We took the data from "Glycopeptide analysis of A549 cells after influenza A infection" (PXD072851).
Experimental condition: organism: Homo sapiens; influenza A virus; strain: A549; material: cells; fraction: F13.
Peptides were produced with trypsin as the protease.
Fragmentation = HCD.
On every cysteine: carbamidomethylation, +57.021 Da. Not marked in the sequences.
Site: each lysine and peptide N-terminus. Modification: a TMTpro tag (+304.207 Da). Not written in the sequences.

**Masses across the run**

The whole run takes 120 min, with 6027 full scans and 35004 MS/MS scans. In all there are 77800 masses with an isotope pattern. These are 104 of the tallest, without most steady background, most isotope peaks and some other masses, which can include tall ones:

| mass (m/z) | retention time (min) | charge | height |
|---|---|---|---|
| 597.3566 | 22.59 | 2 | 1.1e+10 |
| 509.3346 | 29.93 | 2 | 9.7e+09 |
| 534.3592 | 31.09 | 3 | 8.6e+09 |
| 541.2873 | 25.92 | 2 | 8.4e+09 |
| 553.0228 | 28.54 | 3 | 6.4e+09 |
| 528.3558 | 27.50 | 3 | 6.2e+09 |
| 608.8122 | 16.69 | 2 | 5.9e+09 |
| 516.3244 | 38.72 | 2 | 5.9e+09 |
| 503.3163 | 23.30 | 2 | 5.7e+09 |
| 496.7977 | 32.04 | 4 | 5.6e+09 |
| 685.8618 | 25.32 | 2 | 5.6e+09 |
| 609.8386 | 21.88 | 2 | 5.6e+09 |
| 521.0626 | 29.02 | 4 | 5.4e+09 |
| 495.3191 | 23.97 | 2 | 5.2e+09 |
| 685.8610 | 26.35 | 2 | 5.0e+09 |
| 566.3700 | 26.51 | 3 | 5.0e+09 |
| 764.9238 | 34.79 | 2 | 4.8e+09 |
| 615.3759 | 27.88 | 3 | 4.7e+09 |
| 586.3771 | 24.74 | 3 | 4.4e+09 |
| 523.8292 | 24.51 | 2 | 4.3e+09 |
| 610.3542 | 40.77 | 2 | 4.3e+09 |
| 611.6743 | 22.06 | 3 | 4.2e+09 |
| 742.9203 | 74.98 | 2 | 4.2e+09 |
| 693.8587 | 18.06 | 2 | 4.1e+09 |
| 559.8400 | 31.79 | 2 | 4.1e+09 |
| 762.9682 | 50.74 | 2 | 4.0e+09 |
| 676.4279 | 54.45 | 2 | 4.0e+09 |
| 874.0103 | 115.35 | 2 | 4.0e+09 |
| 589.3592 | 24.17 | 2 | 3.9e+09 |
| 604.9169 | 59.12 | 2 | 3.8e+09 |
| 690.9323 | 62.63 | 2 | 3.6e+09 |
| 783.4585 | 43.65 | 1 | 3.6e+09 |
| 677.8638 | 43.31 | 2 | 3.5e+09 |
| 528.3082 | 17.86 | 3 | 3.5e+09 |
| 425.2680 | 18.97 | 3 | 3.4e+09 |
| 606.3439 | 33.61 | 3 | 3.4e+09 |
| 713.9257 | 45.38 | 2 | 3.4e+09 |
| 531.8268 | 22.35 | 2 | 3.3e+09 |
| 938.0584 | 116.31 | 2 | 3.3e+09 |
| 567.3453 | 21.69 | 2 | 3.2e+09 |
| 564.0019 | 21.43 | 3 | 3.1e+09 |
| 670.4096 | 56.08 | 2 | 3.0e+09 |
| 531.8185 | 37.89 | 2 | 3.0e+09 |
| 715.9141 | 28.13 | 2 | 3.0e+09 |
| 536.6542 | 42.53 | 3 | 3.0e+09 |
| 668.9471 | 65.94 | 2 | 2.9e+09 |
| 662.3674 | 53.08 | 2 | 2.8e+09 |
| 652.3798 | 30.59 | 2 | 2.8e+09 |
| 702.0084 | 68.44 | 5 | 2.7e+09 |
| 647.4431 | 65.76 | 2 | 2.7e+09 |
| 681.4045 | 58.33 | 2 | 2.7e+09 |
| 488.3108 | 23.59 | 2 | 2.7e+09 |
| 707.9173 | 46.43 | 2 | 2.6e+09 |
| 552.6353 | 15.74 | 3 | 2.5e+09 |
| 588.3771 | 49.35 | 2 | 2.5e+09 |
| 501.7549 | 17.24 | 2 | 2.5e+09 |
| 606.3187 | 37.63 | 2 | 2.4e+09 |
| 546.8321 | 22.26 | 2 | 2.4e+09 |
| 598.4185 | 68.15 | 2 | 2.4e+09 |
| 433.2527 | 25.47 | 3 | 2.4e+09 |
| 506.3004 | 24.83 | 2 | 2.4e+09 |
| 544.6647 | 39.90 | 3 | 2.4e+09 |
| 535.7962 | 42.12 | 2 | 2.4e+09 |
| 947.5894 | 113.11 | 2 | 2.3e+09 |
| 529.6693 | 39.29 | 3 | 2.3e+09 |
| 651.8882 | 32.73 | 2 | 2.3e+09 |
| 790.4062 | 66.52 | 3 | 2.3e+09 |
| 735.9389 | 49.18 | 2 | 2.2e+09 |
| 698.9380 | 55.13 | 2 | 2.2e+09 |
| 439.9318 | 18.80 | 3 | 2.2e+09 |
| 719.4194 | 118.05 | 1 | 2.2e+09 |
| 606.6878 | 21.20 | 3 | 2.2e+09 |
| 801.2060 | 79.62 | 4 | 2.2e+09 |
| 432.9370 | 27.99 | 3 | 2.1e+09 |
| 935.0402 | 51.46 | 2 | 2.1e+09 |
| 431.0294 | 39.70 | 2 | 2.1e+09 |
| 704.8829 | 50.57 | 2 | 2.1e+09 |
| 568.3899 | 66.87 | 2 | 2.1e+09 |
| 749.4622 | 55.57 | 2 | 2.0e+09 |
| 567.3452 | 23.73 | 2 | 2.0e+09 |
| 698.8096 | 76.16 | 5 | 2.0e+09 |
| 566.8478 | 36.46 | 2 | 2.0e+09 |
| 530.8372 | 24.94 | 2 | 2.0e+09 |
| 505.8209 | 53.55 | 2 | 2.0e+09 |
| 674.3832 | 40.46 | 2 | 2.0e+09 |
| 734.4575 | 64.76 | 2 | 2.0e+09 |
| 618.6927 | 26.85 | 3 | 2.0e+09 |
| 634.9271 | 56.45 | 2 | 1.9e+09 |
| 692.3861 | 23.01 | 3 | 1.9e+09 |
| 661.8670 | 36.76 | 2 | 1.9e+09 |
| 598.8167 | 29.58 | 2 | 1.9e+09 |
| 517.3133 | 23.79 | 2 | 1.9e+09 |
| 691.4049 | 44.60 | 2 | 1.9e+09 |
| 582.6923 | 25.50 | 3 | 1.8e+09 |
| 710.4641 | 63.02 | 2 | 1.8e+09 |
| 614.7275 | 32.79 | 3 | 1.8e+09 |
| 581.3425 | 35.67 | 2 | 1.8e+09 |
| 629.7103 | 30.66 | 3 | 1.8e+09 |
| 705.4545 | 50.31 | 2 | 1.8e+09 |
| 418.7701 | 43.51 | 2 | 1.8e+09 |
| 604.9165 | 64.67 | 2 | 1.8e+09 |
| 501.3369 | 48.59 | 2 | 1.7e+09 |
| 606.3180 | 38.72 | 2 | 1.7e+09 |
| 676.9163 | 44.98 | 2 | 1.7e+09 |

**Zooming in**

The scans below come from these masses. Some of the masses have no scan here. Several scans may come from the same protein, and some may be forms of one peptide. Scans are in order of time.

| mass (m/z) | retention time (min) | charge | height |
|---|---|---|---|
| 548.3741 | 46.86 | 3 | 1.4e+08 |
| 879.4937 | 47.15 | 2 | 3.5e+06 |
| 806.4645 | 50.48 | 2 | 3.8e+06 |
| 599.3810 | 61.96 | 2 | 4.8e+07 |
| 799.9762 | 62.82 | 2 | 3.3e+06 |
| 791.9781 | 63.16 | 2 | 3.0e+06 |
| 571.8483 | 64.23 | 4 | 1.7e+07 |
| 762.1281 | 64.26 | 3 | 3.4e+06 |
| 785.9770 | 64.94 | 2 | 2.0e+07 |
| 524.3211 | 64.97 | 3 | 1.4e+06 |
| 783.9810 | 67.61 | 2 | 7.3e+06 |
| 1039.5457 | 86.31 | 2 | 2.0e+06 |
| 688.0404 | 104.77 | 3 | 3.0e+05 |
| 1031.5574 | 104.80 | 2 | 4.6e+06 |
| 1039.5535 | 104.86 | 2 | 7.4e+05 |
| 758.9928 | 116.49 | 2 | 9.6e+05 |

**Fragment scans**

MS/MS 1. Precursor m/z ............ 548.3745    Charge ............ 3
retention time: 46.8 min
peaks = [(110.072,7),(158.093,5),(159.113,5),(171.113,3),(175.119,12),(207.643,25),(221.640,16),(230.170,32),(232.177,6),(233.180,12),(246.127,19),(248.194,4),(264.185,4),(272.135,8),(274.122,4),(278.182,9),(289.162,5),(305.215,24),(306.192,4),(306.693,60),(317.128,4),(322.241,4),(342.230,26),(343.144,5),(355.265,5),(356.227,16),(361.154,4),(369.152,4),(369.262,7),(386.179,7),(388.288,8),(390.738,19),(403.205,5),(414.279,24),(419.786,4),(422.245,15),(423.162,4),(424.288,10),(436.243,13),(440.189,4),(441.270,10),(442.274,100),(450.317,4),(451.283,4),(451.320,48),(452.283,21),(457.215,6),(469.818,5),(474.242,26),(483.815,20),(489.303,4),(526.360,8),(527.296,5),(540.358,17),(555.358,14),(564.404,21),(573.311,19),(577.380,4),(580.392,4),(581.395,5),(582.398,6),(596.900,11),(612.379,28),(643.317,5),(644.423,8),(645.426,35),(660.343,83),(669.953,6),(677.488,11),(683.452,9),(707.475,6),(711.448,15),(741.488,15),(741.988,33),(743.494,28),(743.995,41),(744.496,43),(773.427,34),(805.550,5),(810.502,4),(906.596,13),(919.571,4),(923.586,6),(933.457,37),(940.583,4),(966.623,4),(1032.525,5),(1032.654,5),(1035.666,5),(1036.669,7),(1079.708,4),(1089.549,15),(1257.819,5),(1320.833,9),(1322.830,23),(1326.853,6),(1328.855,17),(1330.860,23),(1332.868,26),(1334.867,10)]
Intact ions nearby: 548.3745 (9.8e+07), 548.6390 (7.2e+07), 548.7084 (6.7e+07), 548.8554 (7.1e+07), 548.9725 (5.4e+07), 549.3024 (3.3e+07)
Assigned peaks:
mz,ion
451.320,y1
564.404,y2
677.488,y3
805.550,y5
906.596,y6
369.262,b1++
419.786,b2++
966.623,b4
483.815,b4++
1079.708,b5
540.358,b5++
596.900,b6++
305.215,whole tag
Leading candidate: KTAGIIK
Probability correct: 65%
Competing matches: KTAIGIK, probability 10%

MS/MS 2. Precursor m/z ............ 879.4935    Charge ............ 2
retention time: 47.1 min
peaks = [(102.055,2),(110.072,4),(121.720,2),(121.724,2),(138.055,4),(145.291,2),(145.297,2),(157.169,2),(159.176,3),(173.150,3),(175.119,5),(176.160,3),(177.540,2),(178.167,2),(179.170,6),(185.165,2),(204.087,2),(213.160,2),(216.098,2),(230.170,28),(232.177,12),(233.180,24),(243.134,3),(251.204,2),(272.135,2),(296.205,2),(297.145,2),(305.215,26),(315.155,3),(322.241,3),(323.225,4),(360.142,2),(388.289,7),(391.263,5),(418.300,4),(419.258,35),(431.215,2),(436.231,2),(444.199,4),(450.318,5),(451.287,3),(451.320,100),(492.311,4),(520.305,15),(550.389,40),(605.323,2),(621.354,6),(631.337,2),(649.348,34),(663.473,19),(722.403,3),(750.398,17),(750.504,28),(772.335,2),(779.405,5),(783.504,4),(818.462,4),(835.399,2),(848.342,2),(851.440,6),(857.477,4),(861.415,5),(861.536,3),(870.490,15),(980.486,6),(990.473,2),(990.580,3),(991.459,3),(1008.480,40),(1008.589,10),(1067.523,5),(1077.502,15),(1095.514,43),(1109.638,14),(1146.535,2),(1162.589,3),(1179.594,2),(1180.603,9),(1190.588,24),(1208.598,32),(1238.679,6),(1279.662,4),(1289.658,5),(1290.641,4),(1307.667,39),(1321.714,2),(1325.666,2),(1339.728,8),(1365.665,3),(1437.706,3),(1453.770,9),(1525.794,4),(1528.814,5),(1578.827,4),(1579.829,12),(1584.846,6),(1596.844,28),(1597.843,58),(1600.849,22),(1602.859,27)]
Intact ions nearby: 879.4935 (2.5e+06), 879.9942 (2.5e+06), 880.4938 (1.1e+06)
Assigned peaks:
mz,ion
451.320,y1
550.389,y2
663.473,y3
750.504,y4
1008.589,y6
1109.638,y7
1238.679,y8
1339.728,y9
419.258,b1
520.305,b2
649.348,b3
750.398,b4
1008.480,b6
1095.514,b7
1208.598,b8
1307.667,b9
861.536,y5-H2O
990.580,y6-H2O
1321.714,y9-H2O
631.337,b3-H2O
990.473,b6-H2O
991.459,b6-NH3
1077.502,b7-H2O
1190.588,b8-H2O
1289.658,b9-H2O
1290.641,b9-NH3
391.263,a1
492.311,a2
621.354,a3
722.403,a4
980.486,a6
1067.523,a7
1180.603,a8
870.490,parent-H2O++
185.165,int(LV-CO)
213.160,int(LV)
360.142,int(ETE)
102.055,E immonium
305.215,whole tag
Leading candidate: NTETEESLVK
Probability correct: 99%
From: Guanylate kinase (GUK1, Q16774)

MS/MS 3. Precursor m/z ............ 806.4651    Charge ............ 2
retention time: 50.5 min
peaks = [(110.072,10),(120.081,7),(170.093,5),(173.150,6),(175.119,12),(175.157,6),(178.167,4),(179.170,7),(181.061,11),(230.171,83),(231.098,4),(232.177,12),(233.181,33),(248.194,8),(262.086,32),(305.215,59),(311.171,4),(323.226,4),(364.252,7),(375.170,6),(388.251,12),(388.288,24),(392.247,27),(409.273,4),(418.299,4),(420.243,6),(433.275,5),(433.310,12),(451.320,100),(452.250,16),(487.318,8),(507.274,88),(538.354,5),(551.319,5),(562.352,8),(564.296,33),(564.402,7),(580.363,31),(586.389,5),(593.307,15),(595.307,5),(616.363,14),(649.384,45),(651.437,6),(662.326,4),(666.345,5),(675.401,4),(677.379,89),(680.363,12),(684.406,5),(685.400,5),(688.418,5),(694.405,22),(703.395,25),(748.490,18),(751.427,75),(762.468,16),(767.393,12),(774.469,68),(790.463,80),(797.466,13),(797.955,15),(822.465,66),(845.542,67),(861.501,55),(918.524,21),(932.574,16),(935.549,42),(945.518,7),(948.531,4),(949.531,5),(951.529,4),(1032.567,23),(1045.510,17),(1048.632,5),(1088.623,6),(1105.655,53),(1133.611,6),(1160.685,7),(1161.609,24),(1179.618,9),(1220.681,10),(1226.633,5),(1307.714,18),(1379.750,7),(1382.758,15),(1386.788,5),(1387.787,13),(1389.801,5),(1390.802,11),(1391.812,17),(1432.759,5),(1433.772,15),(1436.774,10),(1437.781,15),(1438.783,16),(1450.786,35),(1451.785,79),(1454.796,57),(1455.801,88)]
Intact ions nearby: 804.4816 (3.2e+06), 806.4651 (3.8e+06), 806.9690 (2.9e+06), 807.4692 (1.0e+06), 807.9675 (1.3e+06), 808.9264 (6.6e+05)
Assigned peaks:
mz,ion
451.320,y1
564.402,y2
651.437,y3
748.490,y4
845.542,y5
932.574,y6
1160.685,y8
452.250,b1
551.319,b2
680.363,b3
767.393,b4
1161.609,b8
433.310,y1-H2O
487.318,b2-CH4SO
616.363,b3-CH4SO
703.395,b4-CH4SO
774.469,parent-CH4SO++
797.466,parent-H2O++
797.955,parent-NH3++
305.215,whole tag
Leading candidate: M[Oxidation]VESPPSLK
Probability correct: 90%
From: GDP-Man:Man(3)GlcNAc(2)-PP-Dol alpha-1,2-mannosyltransferase (ALG11, Q2TAA5)

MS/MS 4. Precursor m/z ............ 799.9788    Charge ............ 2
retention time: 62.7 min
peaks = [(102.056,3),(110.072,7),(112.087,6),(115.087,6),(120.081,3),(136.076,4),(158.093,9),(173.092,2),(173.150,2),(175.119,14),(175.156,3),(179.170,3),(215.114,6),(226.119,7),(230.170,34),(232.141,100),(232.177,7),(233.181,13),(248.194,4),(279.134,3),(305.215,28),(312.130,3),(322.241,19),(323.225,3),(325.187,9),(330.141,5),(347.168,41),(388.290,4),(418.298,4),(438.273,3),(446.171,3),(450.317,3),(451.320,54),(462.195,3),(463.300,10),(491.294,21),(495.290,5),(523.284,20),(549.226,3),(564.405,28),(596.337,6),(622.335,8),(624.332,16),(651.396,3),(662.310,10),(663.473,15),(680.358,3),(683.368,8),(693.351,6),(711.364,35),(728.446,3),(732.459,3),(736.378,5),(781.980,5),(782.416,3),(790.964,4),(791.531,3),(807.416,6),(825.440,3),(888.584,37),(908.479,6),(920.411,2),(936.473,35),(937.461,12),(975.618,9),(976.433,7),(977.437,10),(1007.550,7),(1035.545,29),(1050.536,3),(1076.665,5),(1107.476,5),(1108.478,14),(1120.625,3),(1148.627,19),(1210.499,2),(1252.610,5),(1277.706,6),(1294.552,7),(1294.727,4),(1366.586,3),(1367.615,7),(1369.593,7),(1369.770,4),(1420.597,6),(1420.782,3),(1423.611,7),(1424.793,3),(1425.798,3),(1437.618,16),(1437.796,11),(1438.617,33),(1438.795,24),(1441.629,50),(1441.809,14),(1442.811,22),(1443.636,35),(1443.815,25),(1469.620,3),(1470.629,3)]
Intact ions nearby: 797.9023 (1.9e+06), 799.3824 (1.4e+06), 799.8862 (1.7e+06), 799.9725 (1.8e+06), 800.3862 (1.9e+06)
Assigned peaks:
mz,ion
451.320,y1
564.405,y2
663.473,y3
791.531,y4
888.584,y5
975.618,y6
1076.665,y7
523.284,b1
624.332,b2
711.364,b3
936.473,b5
1035.545,b6
1148.627,b7
693.351,b3-H2O
495.290,a1
596.337,a2
683.368,a3
908.479,a5
1007.550,a6
790.964,parent-H2O++
325.187,int(PQV)
438.273,int(PQVI)
305.215,whole tag
Leading candidate: W[Dioxidation]TSPQVIK
Probability correct: 90%
From: Delta-1-pyrroline-5-carboxylate dehydrogenase, mitochondrial (ALDH4A1, P30038)

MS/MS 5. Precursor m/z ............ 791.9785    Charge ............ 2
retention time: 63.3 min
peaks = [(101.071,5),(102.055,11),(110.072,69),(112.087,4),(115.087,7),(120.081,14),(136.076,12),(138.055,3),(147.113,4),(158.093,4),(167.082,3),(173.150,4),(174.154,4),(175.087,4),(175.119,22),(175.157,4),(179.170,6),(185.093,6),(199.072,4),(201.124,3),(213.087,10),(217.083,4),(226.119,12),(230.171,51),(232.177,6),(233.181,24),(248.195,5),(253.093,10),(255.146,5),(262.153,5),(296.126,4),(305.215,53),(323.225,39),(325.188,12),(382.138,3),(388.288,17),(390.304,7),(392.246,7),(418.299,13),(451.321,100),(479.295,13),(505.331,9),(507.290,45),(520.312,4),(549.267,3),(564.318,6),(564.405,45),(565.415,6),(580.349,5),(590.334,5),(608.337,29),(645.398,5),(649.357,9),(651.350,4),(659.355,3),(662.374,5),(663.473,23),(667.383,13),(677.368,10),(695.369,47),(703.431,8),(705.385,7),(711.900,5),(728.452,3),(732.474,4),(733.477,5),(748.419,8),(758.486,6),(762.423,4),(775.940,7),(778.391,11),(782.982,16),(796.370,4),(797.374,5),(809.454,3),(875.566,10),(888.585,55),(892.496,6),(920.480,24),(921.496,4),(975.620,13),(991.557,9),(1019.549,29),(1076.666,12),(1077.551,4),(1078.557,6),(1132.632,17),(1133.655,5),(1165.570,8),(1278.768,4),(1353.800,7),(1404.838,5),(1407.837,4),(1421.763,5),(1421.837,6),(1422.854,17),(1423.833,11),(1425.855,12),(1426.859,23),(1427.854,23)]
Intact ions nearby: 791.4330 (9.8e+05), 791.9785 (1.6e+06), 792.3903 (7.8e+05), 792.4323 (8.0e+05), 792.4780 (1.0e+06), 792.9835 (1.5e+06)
Against scan 4, this peptide measures about 16.00 Da lighter. Recurring here: scan 4's y1, y2, y3, y5, y6 and y7. Shifted by that mass: scan 4's b1 to 507.290, b2 to 608.337, b3 to 695.369, b5 to 920.480, b6 to 1019.549.
Assigned peaks:
mz,ion
451.321,y1
564.405,y2
663.473,y3
888.585,y5
975.620,y6
1076.666,y7
507.290,b1
608.337,b2
695.369,b3
920.480,b5
1019.549,b6
1132.632,b7
479.295,a1
991.557,a6
325.188,int(PQV)
101.071,Q immonium
305.215,whole tag
Leading candidate: W[Oxidation]TSPQVIK
Probability correct: 90%
From: Delta-1-pyrroline-5-carboxylate dehydrogenase, mitochondrial (ALDH4A1, P30038)

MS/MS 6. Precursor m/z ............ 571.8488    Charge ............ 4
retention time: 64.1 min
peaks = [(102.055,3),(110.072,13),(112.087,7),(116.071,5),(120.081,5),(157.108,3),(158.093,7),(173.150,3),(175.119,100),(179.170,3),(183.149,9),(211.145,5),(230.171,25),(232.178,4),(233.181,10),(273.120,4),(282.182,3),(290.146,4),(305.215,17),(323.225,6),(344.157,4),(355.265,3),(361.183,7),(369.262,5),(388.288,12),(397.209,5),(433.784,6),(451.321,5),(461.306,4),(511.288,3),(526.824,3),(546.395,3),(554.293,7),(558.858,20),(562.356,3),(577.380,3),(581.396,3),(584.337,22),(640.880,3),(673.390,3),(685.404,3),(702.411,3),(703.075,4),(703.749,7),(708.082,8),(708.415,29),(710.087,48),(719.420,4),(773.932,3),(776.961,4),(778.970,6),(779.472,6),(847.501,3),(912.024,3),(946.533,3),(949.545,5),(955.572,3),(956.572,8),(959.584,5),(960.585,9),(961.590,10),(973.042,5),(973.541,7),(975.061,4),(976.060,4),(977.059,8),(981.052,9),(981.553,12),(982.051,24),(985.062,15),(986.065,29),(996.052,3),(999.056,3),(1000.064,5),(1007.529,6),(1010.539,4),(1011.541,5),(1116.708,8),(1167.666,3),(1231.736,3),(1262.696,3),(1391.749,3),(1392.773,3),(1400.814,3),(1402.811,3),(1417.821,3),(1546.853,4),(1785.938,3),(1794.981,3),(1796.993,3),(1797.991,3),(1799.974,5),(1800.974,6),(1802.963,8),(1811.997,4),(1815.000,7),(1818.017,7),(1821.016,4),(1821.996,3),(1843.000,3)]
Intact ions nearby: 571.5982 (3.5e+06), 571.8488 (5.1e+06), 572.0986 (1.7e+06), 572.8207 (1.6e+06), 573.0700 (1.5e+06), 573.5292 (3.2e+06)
Assigned peaks:
mz,ion
175.119,y1
290.146,y2
361.183,y3
1116.708,y7
558.858,y7++
1231.736,y8
1417.821,y9
1546.853,y10
773.932,y10++
369.262,b1++
433.784,b2++
526.824,b3++
1167.666,b4
584.337,b4++
640.880,b5++
157.108,y1-H2O
158.093,y1-NH3
273.120,y2-NH3
344.157,y3-NH3
554.293,y5-NH3
282.182,int(PIA)
397.209,int(PIAD)
847.501,int(WDLK)
102.055,E immonium
112.087,R-NH3 immonium
305.215,whole tag
Leading candidate: KEWDLKPIADR with an M+1 precursor
Probability correct: 99%
From: Delta-1-pyrroline-5-carboxylate dehydrogenase, mitochondrial (ALDH4A1, P30038)

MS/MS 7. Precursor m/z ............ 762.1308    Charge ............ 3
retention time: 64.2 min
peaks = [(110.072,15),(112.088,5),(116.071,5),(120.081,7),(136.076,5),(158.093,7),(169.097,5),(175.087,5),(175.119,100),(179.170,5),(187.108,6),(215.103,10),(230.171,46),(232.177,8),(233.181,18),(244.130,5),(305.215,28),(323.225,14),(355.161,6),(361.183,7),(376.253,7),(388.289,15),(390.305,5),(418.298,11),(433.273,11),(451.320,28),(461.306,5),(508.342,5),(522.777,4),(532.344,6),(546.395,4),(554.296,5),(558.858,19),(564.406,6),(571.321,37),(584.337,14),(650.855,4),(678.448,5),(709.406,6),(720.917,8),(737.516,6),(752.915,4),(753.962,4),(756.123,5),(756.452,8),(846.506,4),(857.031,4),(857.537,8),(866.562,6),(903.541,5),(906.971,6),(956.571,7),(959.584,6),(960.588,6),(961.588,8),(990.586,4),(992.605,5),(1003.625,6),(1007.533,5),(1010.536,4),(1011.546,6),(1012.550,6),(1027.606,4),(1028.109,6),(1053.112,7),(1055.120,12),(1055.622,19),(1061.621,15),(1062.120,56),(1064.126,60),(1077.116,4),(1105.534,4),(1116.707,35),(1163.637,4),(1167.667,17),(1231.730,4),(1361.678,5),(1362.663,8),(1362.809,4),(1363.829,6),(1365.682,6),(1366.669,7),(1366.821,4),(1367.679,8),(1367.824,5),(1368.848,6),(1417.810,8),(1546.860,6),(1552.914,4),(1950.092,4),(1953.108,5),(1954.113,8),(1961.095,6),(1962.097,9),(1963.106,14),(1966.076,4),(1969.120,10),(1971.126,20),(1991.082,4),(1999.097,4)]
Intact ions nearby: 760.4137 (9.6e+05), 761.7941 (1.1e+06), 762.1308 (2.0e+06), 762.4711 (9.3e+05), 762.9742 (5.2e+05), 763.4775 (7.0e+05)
Assigned peaks:
mz,ion
175.119,y1
361.183,y3
571.321,y5
1003.625,y6
1116.707,y7
558.858,y7++
1231.730,y8
1417.810,y9
709.406,y9++
1546.860,y10
737.516,b1
866.562,b2
1167.667,b4
584.337,b4++
857.031,b6++
158.093,y1-NH3
554.296,y5-NH3
756.123,parent-NH3+++
112.088,R-NH3 immonium
305.215,whole tag
756.452,parent-NH3+++ 13C
857.537,b6++ 13C
Leading candidate: KEWDLKPIADR with an M+1 precursor
Probability correct: 99%
From: Delta-1-pyrroline-5-carboxylate dehydrogenase, mitochondrial (ALDH4A1, P30038)

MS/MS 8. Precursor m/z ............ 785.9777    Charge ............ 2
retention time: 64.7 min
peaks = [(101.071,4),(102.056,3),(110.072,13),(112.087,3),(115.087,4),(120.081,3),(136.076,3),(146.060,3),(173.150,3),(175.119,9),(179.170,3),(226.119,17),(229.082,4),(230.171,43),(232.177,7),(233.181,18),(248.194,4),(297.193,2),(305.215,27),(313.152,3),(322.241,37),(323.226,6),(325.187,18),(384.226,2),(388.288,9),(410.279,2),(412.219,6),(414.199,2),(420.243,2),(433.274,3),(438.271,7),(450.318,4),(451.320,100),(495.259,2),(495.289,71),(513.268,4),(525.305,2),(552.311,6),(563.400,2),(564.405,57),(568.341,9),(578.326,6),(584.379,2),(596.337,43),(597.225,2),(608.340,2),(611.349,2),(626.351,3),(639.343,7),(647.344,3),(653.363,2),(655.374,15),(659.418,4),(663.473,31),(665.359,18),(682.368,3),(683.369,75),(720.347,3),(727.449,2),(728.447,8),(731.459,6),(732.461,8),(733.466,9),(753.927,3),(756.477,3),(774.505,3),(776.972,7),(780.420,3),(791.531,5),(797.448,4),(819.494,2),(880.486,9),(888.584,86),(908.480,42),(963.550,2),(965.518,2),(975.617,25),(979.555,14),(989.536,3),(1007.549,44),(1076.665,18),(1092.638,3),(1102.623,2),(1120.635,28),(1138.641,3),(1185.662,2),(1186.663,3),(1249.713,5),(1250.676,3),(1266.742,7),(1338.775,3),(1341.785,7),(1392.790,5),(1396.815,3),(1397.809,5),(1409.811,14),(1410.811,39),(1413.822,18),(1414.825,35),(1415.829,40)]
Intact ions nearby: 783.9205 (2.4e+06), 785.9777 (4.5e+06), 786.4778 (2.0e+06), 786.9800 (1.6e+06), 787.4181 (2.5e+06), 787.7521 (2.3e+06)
Compared with scan 5, the neutral mass is about 12.00 Da lighter. The peaks in common include that scan's y1, y2, y3, y5, y6 and y7. Moved by the same mass: that scan's b1 to 495.289, b2 to 596.337, b3 to 683.369, b5 to 908.480, b6 to 1007.549.
Assigned peaks:
mz,ion
451.320,y1
564.405,y2
663.473,y3
791.531,y4
888.584,y5
975.617,y6
1076.665,y7
495.289,b1
596.337,b2
683.369,b3
780.420,b4
908.480,b5
1007.549,b6
1120.635,b7
774.505,y4-NH3
578.326,b2-H2O
665.359,b3-H2O
989.536,b6-H2O
1102.623,b7-H2O
568.341,a2
655.374,a3
880.486,a5
979.555,a6
1092.638,a7
776.972,parent-H2O++
226.119,int(PQ)
313.152,int(SPQ)
325.187,int(PQV)
412.219,int(SPQV)
414.199,int(TSPQ)
438.271,int(PQVI)
101.071,Q immonium
305.215,whole tag
Leading candidate: W[Trp->Kynurenin]TSPQVIK
Probability correct: 90%
From: Delta-1-pyrroline-5-carboxylate dehydrogenase, mitochondrial (ALDH4A1, P30038)

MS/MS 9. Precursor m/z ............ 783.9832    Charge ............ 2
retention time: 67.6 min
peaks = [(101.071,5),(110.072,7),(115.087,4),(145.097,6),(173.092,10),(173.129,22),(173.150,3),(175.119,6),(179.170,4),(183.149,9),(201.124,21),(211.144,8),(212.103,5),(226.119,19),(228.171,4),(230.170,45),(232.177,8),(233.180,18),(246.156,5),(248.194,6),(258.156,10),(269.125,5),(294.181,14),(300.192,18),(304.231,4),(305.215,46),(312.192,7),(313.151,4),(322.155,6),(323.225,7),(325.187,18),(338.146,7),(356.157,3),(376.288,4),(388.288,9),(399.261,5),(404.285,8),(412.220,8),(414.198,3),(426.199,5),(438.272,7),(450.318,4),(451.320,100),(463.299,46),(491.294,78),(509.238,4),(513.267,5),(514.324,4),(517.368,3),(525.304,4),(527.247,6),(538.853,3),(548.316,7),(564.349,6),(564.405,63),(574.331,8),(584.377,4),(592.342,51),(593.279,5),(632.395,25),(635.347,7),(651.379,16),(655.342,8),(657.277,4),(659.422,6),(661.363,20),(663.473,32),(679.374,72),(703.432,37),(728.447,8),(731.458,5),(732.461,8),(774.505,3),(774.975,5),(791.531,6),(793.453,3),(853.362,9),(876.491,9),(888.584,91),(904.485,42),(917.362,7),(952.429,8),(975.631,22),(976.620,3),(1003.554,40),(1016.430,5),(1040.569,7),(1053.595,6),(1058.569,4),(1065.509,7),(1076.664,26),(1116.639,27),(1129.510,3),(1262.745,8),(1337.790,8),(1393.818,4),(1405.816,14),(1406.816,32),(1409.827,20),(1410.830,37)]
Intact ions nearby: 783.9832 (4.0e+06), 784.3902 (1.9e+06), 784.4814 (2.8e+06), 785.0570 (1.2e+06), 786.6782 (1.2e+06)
Against scan 8, the neutral mass is about 3.99 Da lighter. Shared peaks include that scan's y1, y2, y3, y4, y5 and y7. Shifted by that mass: scan 8's b1 to 491.294, b2 to 592.342, b3 to 679.374, b5 to 904.485, b6 to 1003.554.
Assigned peaks:
mz,ion
451.320,y1
564.405,y2
663.473,y3
791.531,y4
888.584,y5
1076.664,y7
491.294,b1
592.342,b2
679.374,b3
904.485,b5
1003.554,b6
1116.639,b7
774.505,y4-NH3
574.331,b2-H2O
661.363,b3-H2O
463.299,a1
564.349,a2
651.379,a3
876.491,a5
774.975,parent-H2O++
226.119,int(PQ)
313.151,int(SPQ)
325.187,int(PQV)
412.220,int(SPQV)
414.198,int(TSPQ)
438.272,int(PQVI)
101.071,Q immonium
305.215,whole tag
Leading candidate: WTSPQVIK
Probability correct: 99%
From: Delta-1-pyrroline-5-carboxylate dehydrogenase, mitochondrial (ALDH4A1, P30038)

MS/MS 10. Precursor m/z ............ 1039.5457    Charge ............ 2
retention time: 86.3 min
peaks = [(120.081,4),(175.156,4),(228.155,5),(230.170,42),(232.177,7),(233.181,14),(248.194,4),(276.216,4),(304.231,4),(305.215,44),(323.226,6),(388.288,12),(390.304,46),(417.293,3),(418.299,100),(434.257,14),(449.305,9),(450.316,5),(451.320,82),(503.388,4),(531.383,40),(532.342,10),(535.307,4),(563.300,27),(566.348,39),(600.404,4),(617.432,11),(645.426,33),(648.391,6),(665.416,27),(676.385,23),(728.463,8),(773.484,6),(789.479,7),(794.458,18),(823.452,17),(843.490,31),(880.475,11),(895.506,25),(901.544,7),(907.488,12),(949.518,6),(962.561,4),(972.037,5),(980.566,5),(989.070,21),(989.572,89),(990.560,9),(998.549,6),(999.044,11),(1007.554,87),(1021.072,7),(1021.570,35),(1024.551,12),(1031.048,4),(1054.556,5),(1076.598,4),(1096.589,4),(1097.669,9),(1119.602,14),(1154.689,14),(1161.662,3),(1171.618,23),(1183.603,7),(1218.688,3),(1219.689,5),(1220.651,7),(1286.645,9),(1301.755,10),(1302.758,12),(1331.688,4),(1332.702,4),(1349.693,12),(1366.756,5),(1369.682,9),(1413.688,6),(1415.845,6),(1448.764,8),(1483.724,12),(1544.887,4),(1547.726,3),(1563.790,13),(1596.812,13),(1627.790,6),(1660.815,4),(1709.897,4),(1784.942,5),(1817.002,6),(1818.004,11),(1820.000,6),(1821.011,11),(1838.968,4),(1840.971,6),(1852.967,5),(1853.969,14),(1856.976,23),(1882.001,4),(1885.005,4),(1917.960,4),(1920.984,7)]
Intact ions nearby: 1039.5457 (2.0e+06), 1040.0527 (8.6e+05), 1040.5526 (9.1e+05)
Assigned peaks:
mz,ion
451.320,y1
566.348,y2
665.416,y3
794.458,y4
895.506,y5
1024.551,y6
1171.618,y7
1286.645,y8
1547.726,y10
1660.815,y11
418.299,b1
531.383,b2
645.426,b3
907.488,b5
1054.556,b6
1183.603,b7
1413.688,b9
1627.790,b11
648.391,y3-NH3
1369.682,y9-CH4SO
1483.724,y10-CH4SO
1596.812,y11-CH4SO
728.463,b4-CH4SO
843.490,b5-CH4SO
990.560,b6-CH4SO
1119.602,b7-CH4SO
1220.651,b8-CH4SO
1349.693,b9-CH4SO
1448.764,b10-CH4SO
1563.790,b11-CH4SO
390.304,a1
503.388,a2
617.432,a3
1007.554,parent-CH4SO++
1031.048,parent-NH3++
120.081,F immonium
305.215,whole tag
Leading candidate: ILNM[Oxidation]DFETEVDK
Probability correct: 90%
From: Probable ATP-dependent RNA helicase DDX47 (DDX47, Q9H0S4)

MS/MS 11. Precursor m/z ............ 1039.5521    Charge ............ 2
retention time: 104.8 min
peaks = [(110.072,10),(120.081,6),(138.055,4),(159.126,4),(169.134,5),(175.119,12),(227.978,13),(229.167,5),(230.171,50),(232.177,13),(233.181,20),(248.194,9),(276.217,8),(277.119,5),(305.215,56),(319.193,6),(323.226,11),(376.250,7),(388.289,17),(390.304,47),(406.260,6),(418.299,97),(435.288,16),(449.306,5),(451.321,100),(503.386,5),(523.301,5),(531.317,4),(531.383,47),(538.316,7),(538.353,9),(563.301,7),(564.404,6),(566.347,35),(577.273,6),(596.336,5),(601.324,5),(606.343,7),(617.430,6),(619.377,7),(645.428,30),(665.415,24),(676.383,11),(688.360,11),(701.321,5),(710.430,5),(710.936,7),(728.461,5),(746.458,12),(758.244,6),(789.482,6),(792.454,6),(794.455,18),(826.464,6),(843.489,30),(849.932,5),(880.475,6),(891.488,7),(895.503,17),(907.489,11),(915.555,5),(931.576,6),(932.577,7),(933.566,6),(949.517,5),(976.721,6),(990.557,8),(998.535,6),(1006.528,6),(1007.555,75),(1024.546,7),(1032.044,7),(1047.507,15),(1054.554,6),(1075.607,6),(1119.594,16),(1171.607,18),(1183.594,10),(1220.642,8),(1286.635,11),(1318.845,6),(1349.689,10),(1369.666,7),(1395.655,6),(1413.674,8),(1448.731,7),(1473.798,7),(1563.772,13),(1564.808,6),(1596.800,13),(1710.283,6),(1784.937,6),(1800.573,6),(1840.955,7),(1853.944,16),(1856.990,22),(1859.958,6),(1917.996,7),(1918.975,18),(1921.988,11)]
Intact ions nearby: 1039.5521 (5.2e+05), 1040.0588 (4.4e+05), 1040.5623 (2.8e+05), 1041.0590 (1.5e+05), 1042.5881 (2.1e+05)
Same precursor as scan 10, but 18 min later. The peaks in common include scan 10's y1, y2, y3, y4, y5, y6, y7 and y8.
Assigned peaks:
mz,ion
451.321,y1
566.347,y2
665.415,y3
794.455,y4
895.503,y5
1024.546,y6
1171.607,y7
1286.635,y8
418.299,b1
531.383,b2
645.428,b3
792.454,b4
907.489,b5
1054.554,b6
1183.594,b7
1413.674,b9
1006.528,y6-H2O
1596.800,y11-CH4SO
728.461,b4-CH4SO
843.489,b5-CH4SO
990.557,b6-CH4SO
1119.594,b7-CH4SO
1220.642,b8-CH4SO
1349.689,b9-CH4SO
1395.655,b9-H2O
390.304,a1
503.386,a2
617.430,a3
1007.555,parent-CH4SO++
120.081,F immonium
305.215,whole tag
Leading candidate: ILNM[Oxidation]DFETEVDK
Probability correct: 99%
From: Probable ATP-dependent RNA helicase DDX47 (DDX47, Q9H0S4)

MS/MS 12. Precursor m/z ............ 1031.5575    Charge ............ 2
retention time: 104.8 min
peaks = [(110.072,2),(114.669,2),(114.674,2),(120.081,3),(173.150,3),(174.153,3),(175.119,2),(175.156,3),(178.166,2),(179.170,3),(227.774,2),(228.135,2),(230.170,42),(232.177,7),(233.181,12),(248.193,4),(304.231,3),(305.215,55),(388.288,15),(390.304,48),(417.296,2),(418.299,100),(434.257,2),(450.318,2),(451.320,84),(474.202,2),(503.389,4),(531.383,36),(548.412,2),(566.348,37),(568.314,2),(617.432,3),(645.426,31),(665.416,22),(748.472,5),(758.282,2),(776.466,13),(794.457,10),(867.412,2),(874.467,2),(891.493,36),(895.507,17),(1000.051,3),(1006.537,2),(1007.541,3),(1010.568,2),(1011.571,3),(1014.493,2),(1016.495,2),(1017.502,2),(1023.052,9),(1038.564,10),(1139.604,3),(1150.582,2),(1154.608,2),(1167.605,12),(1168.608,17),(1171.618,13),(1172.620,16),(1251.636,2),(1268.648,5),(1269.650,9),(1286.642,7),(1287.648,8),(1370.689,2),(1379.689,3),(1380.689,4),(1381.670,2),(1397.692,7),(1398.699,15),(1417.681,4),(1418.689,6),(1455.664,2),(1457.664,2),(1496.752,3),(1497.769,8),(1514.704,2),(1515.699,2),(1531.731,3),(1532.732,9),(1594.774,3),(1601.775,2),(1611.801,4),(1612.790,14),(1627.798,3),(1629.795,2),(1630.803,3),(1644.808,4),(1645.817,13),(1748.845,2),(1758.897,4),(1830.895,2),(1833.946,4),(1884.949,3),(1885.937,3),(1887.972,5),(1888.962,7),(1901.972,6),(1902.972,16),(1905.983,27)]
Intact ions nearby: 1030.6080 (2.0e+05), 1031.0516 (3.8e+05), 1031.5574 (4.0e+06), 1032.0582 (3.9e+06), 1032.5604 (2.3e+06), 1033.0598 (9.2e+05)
Compared with scan 10, this peptide measures about 15.98 Da lighter. Recurring here: that scan's b3, y1, y2, y3, y4, y5, y7 and y8. Moved by the same mass: that scan's b5 to 891.493, b6 to 1038.564, b7 to 1167.605, b9 to 1397.692, b11 to 1611.801.
Assigned peaks:
mz,ion
451.320,y1
566.348,y2
665.416,y3
794.457,y4
895.507,y5
1171.618,y7
1286.642,y8
1417.681,y9
1531.731,y10
1644.808,y11
418.299,b1
531.383,b2
645.426,b3
776.466,b4
891.493,b5
1038.564,b6
1167.605,b7
1268.648,b8
1397.692,b9
1496.752,b10
1611.801,b11
1006.537,y6-H2O
1514.704,y10-NH3
1627.798,y11-NH3
874.467,b5-NH3
1150.582,b7-NH3
1251.636,b8-NH3
1379.689,b9-H2O
1594.774,b11-NH3
390.304,a1
503.389,a2
617.432,a3
748.472,a4
1010.568,a6
1139.604,a7
228.135,int(LN)
474.202,int(LNMD)
120.081,F immonium
305.215,whole tag
1011.571,a6 13C
1168.608,b7 13C
1172.620,y7 13C
1287.648,y8 13C
1380.689,b9-H2O 13C
1418.689,y9 13C
1515.699,y10-NH3 13C
Leading candidate: ILNMDFETEVDK
Probability correct: 99%
From: Probable ATP-dependent RNA helicase DDX47 (DDX47, Q9H0S4)

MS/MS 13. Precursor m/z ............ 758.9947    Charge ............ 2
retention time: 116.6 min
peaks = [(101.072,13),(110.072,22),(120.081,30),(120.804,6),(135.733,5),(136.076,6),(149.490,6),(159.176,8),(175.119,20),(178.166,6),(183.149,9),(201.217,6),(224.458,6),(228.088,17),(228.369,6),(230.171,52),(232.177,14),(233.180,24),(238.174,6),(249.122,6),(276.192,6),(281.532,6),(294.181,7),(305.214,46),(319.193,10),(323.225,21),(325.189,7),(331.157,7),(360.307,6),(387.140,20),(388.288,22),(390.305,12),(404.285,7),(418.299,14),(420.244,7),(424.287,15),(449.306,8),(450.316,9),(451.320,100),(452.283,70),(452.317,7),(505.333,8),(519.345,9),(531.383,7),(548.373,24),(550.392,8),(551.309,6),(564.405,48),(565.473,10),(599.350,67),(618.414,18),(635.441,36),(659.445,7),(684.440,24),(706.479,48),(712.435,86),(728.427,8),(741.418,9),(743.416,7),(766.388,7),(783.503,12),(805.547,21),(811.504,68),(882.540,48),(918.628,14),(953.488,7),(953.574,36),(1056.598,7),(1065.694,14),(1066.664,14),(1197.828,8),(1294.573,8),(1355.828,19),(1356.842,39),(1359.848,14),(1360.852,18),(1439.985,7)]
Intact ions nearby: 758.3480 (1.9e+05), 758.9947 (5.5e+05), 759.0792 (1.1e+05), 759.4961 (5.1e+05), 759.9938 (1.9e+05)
Assigned peaks:
mz,ion
451.320,y1
564.405,y2
635.441,y3
706.479,y4
805.547,y5
918.628,y6
1065.694,y7
452.283,b1
599.350,b2
712.435,b3
811.504,b4
882.540,b5
953.574,b6
1066.664,b7
618.414,y3-NH3
424.287,a1
684.440,a3
783.503,a4
120.081,F immonium
305.214,whole tag
Leading candidate: FFLVAALK
Probability correct: 99%
From: Protein FAM135A (FAM135A, Q9P2D6)

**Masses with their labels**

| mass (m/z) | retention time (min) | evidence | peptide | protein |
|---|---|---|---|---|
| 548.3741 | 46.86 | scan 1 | KTAGIIK (uncertain) | - |
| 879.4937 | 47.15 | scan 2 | NTETEESLVK | GUK1 |
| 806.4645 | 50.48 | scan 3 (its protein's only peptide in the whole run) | M[Oxidation]VESPPSLK | ALG11 (rests on one peptide) |
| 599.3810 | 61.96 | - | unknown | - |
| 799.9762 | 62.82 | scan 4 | W[Dioxidation]TSPQVIK | ALDH4A1 |
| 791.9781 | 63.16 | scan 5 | W[Oxidation]TSPQVIK | ALDH4A1 |
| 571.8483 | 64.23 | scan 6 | KEWDLKPIADR with an M+1 precursor | ALDH4A1 |
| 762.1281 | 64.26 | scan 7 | KEWDLKPIADR with an M+1 precursor | ALDH4A1 |
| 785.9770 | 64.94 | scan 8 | W[Trp->Kynurenin]TSPQVIK | ALDH4A1 |
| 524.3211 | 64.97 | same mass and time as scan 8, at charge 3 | W[Trp->Kynurenin]TSPQVIK | ALDH4A1 |
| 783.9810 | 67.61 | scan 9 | WTSPQVIK | ALDH4A1 |
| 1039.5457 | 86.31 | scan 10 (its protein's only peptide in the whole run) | ILNM[Oxidation]DFETEVDK | DDX47 (rests on one peptide) |
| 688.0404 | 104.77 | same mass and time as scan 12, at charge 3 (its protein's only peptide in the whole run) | ILNMDFETEVDK | DDX47 (rests on one peptide) |
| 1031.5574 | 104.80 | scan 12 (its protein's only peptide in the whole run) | ILNMDFETEVDK | DDX47 (rests on one peptide) |
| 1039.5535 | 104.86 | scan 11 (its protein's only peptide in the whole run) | ILNM[Oxidation]DFETEVDK | DDX47 (rests on one peptide) |
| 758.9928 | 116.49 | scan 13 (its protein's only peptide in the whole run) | FFLVAALK | FAM135A (rests on one peptide) |

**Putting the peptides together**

- Scans 4, 5, 6, 7, 8 and 9: 2 peptides of Delta-1-pyrroline-5-carboxylate dehydrogenase, mitochondrial (ALDH4A1, P30038). These scans cover residues 114-124 and 541-548 of its 563 residues.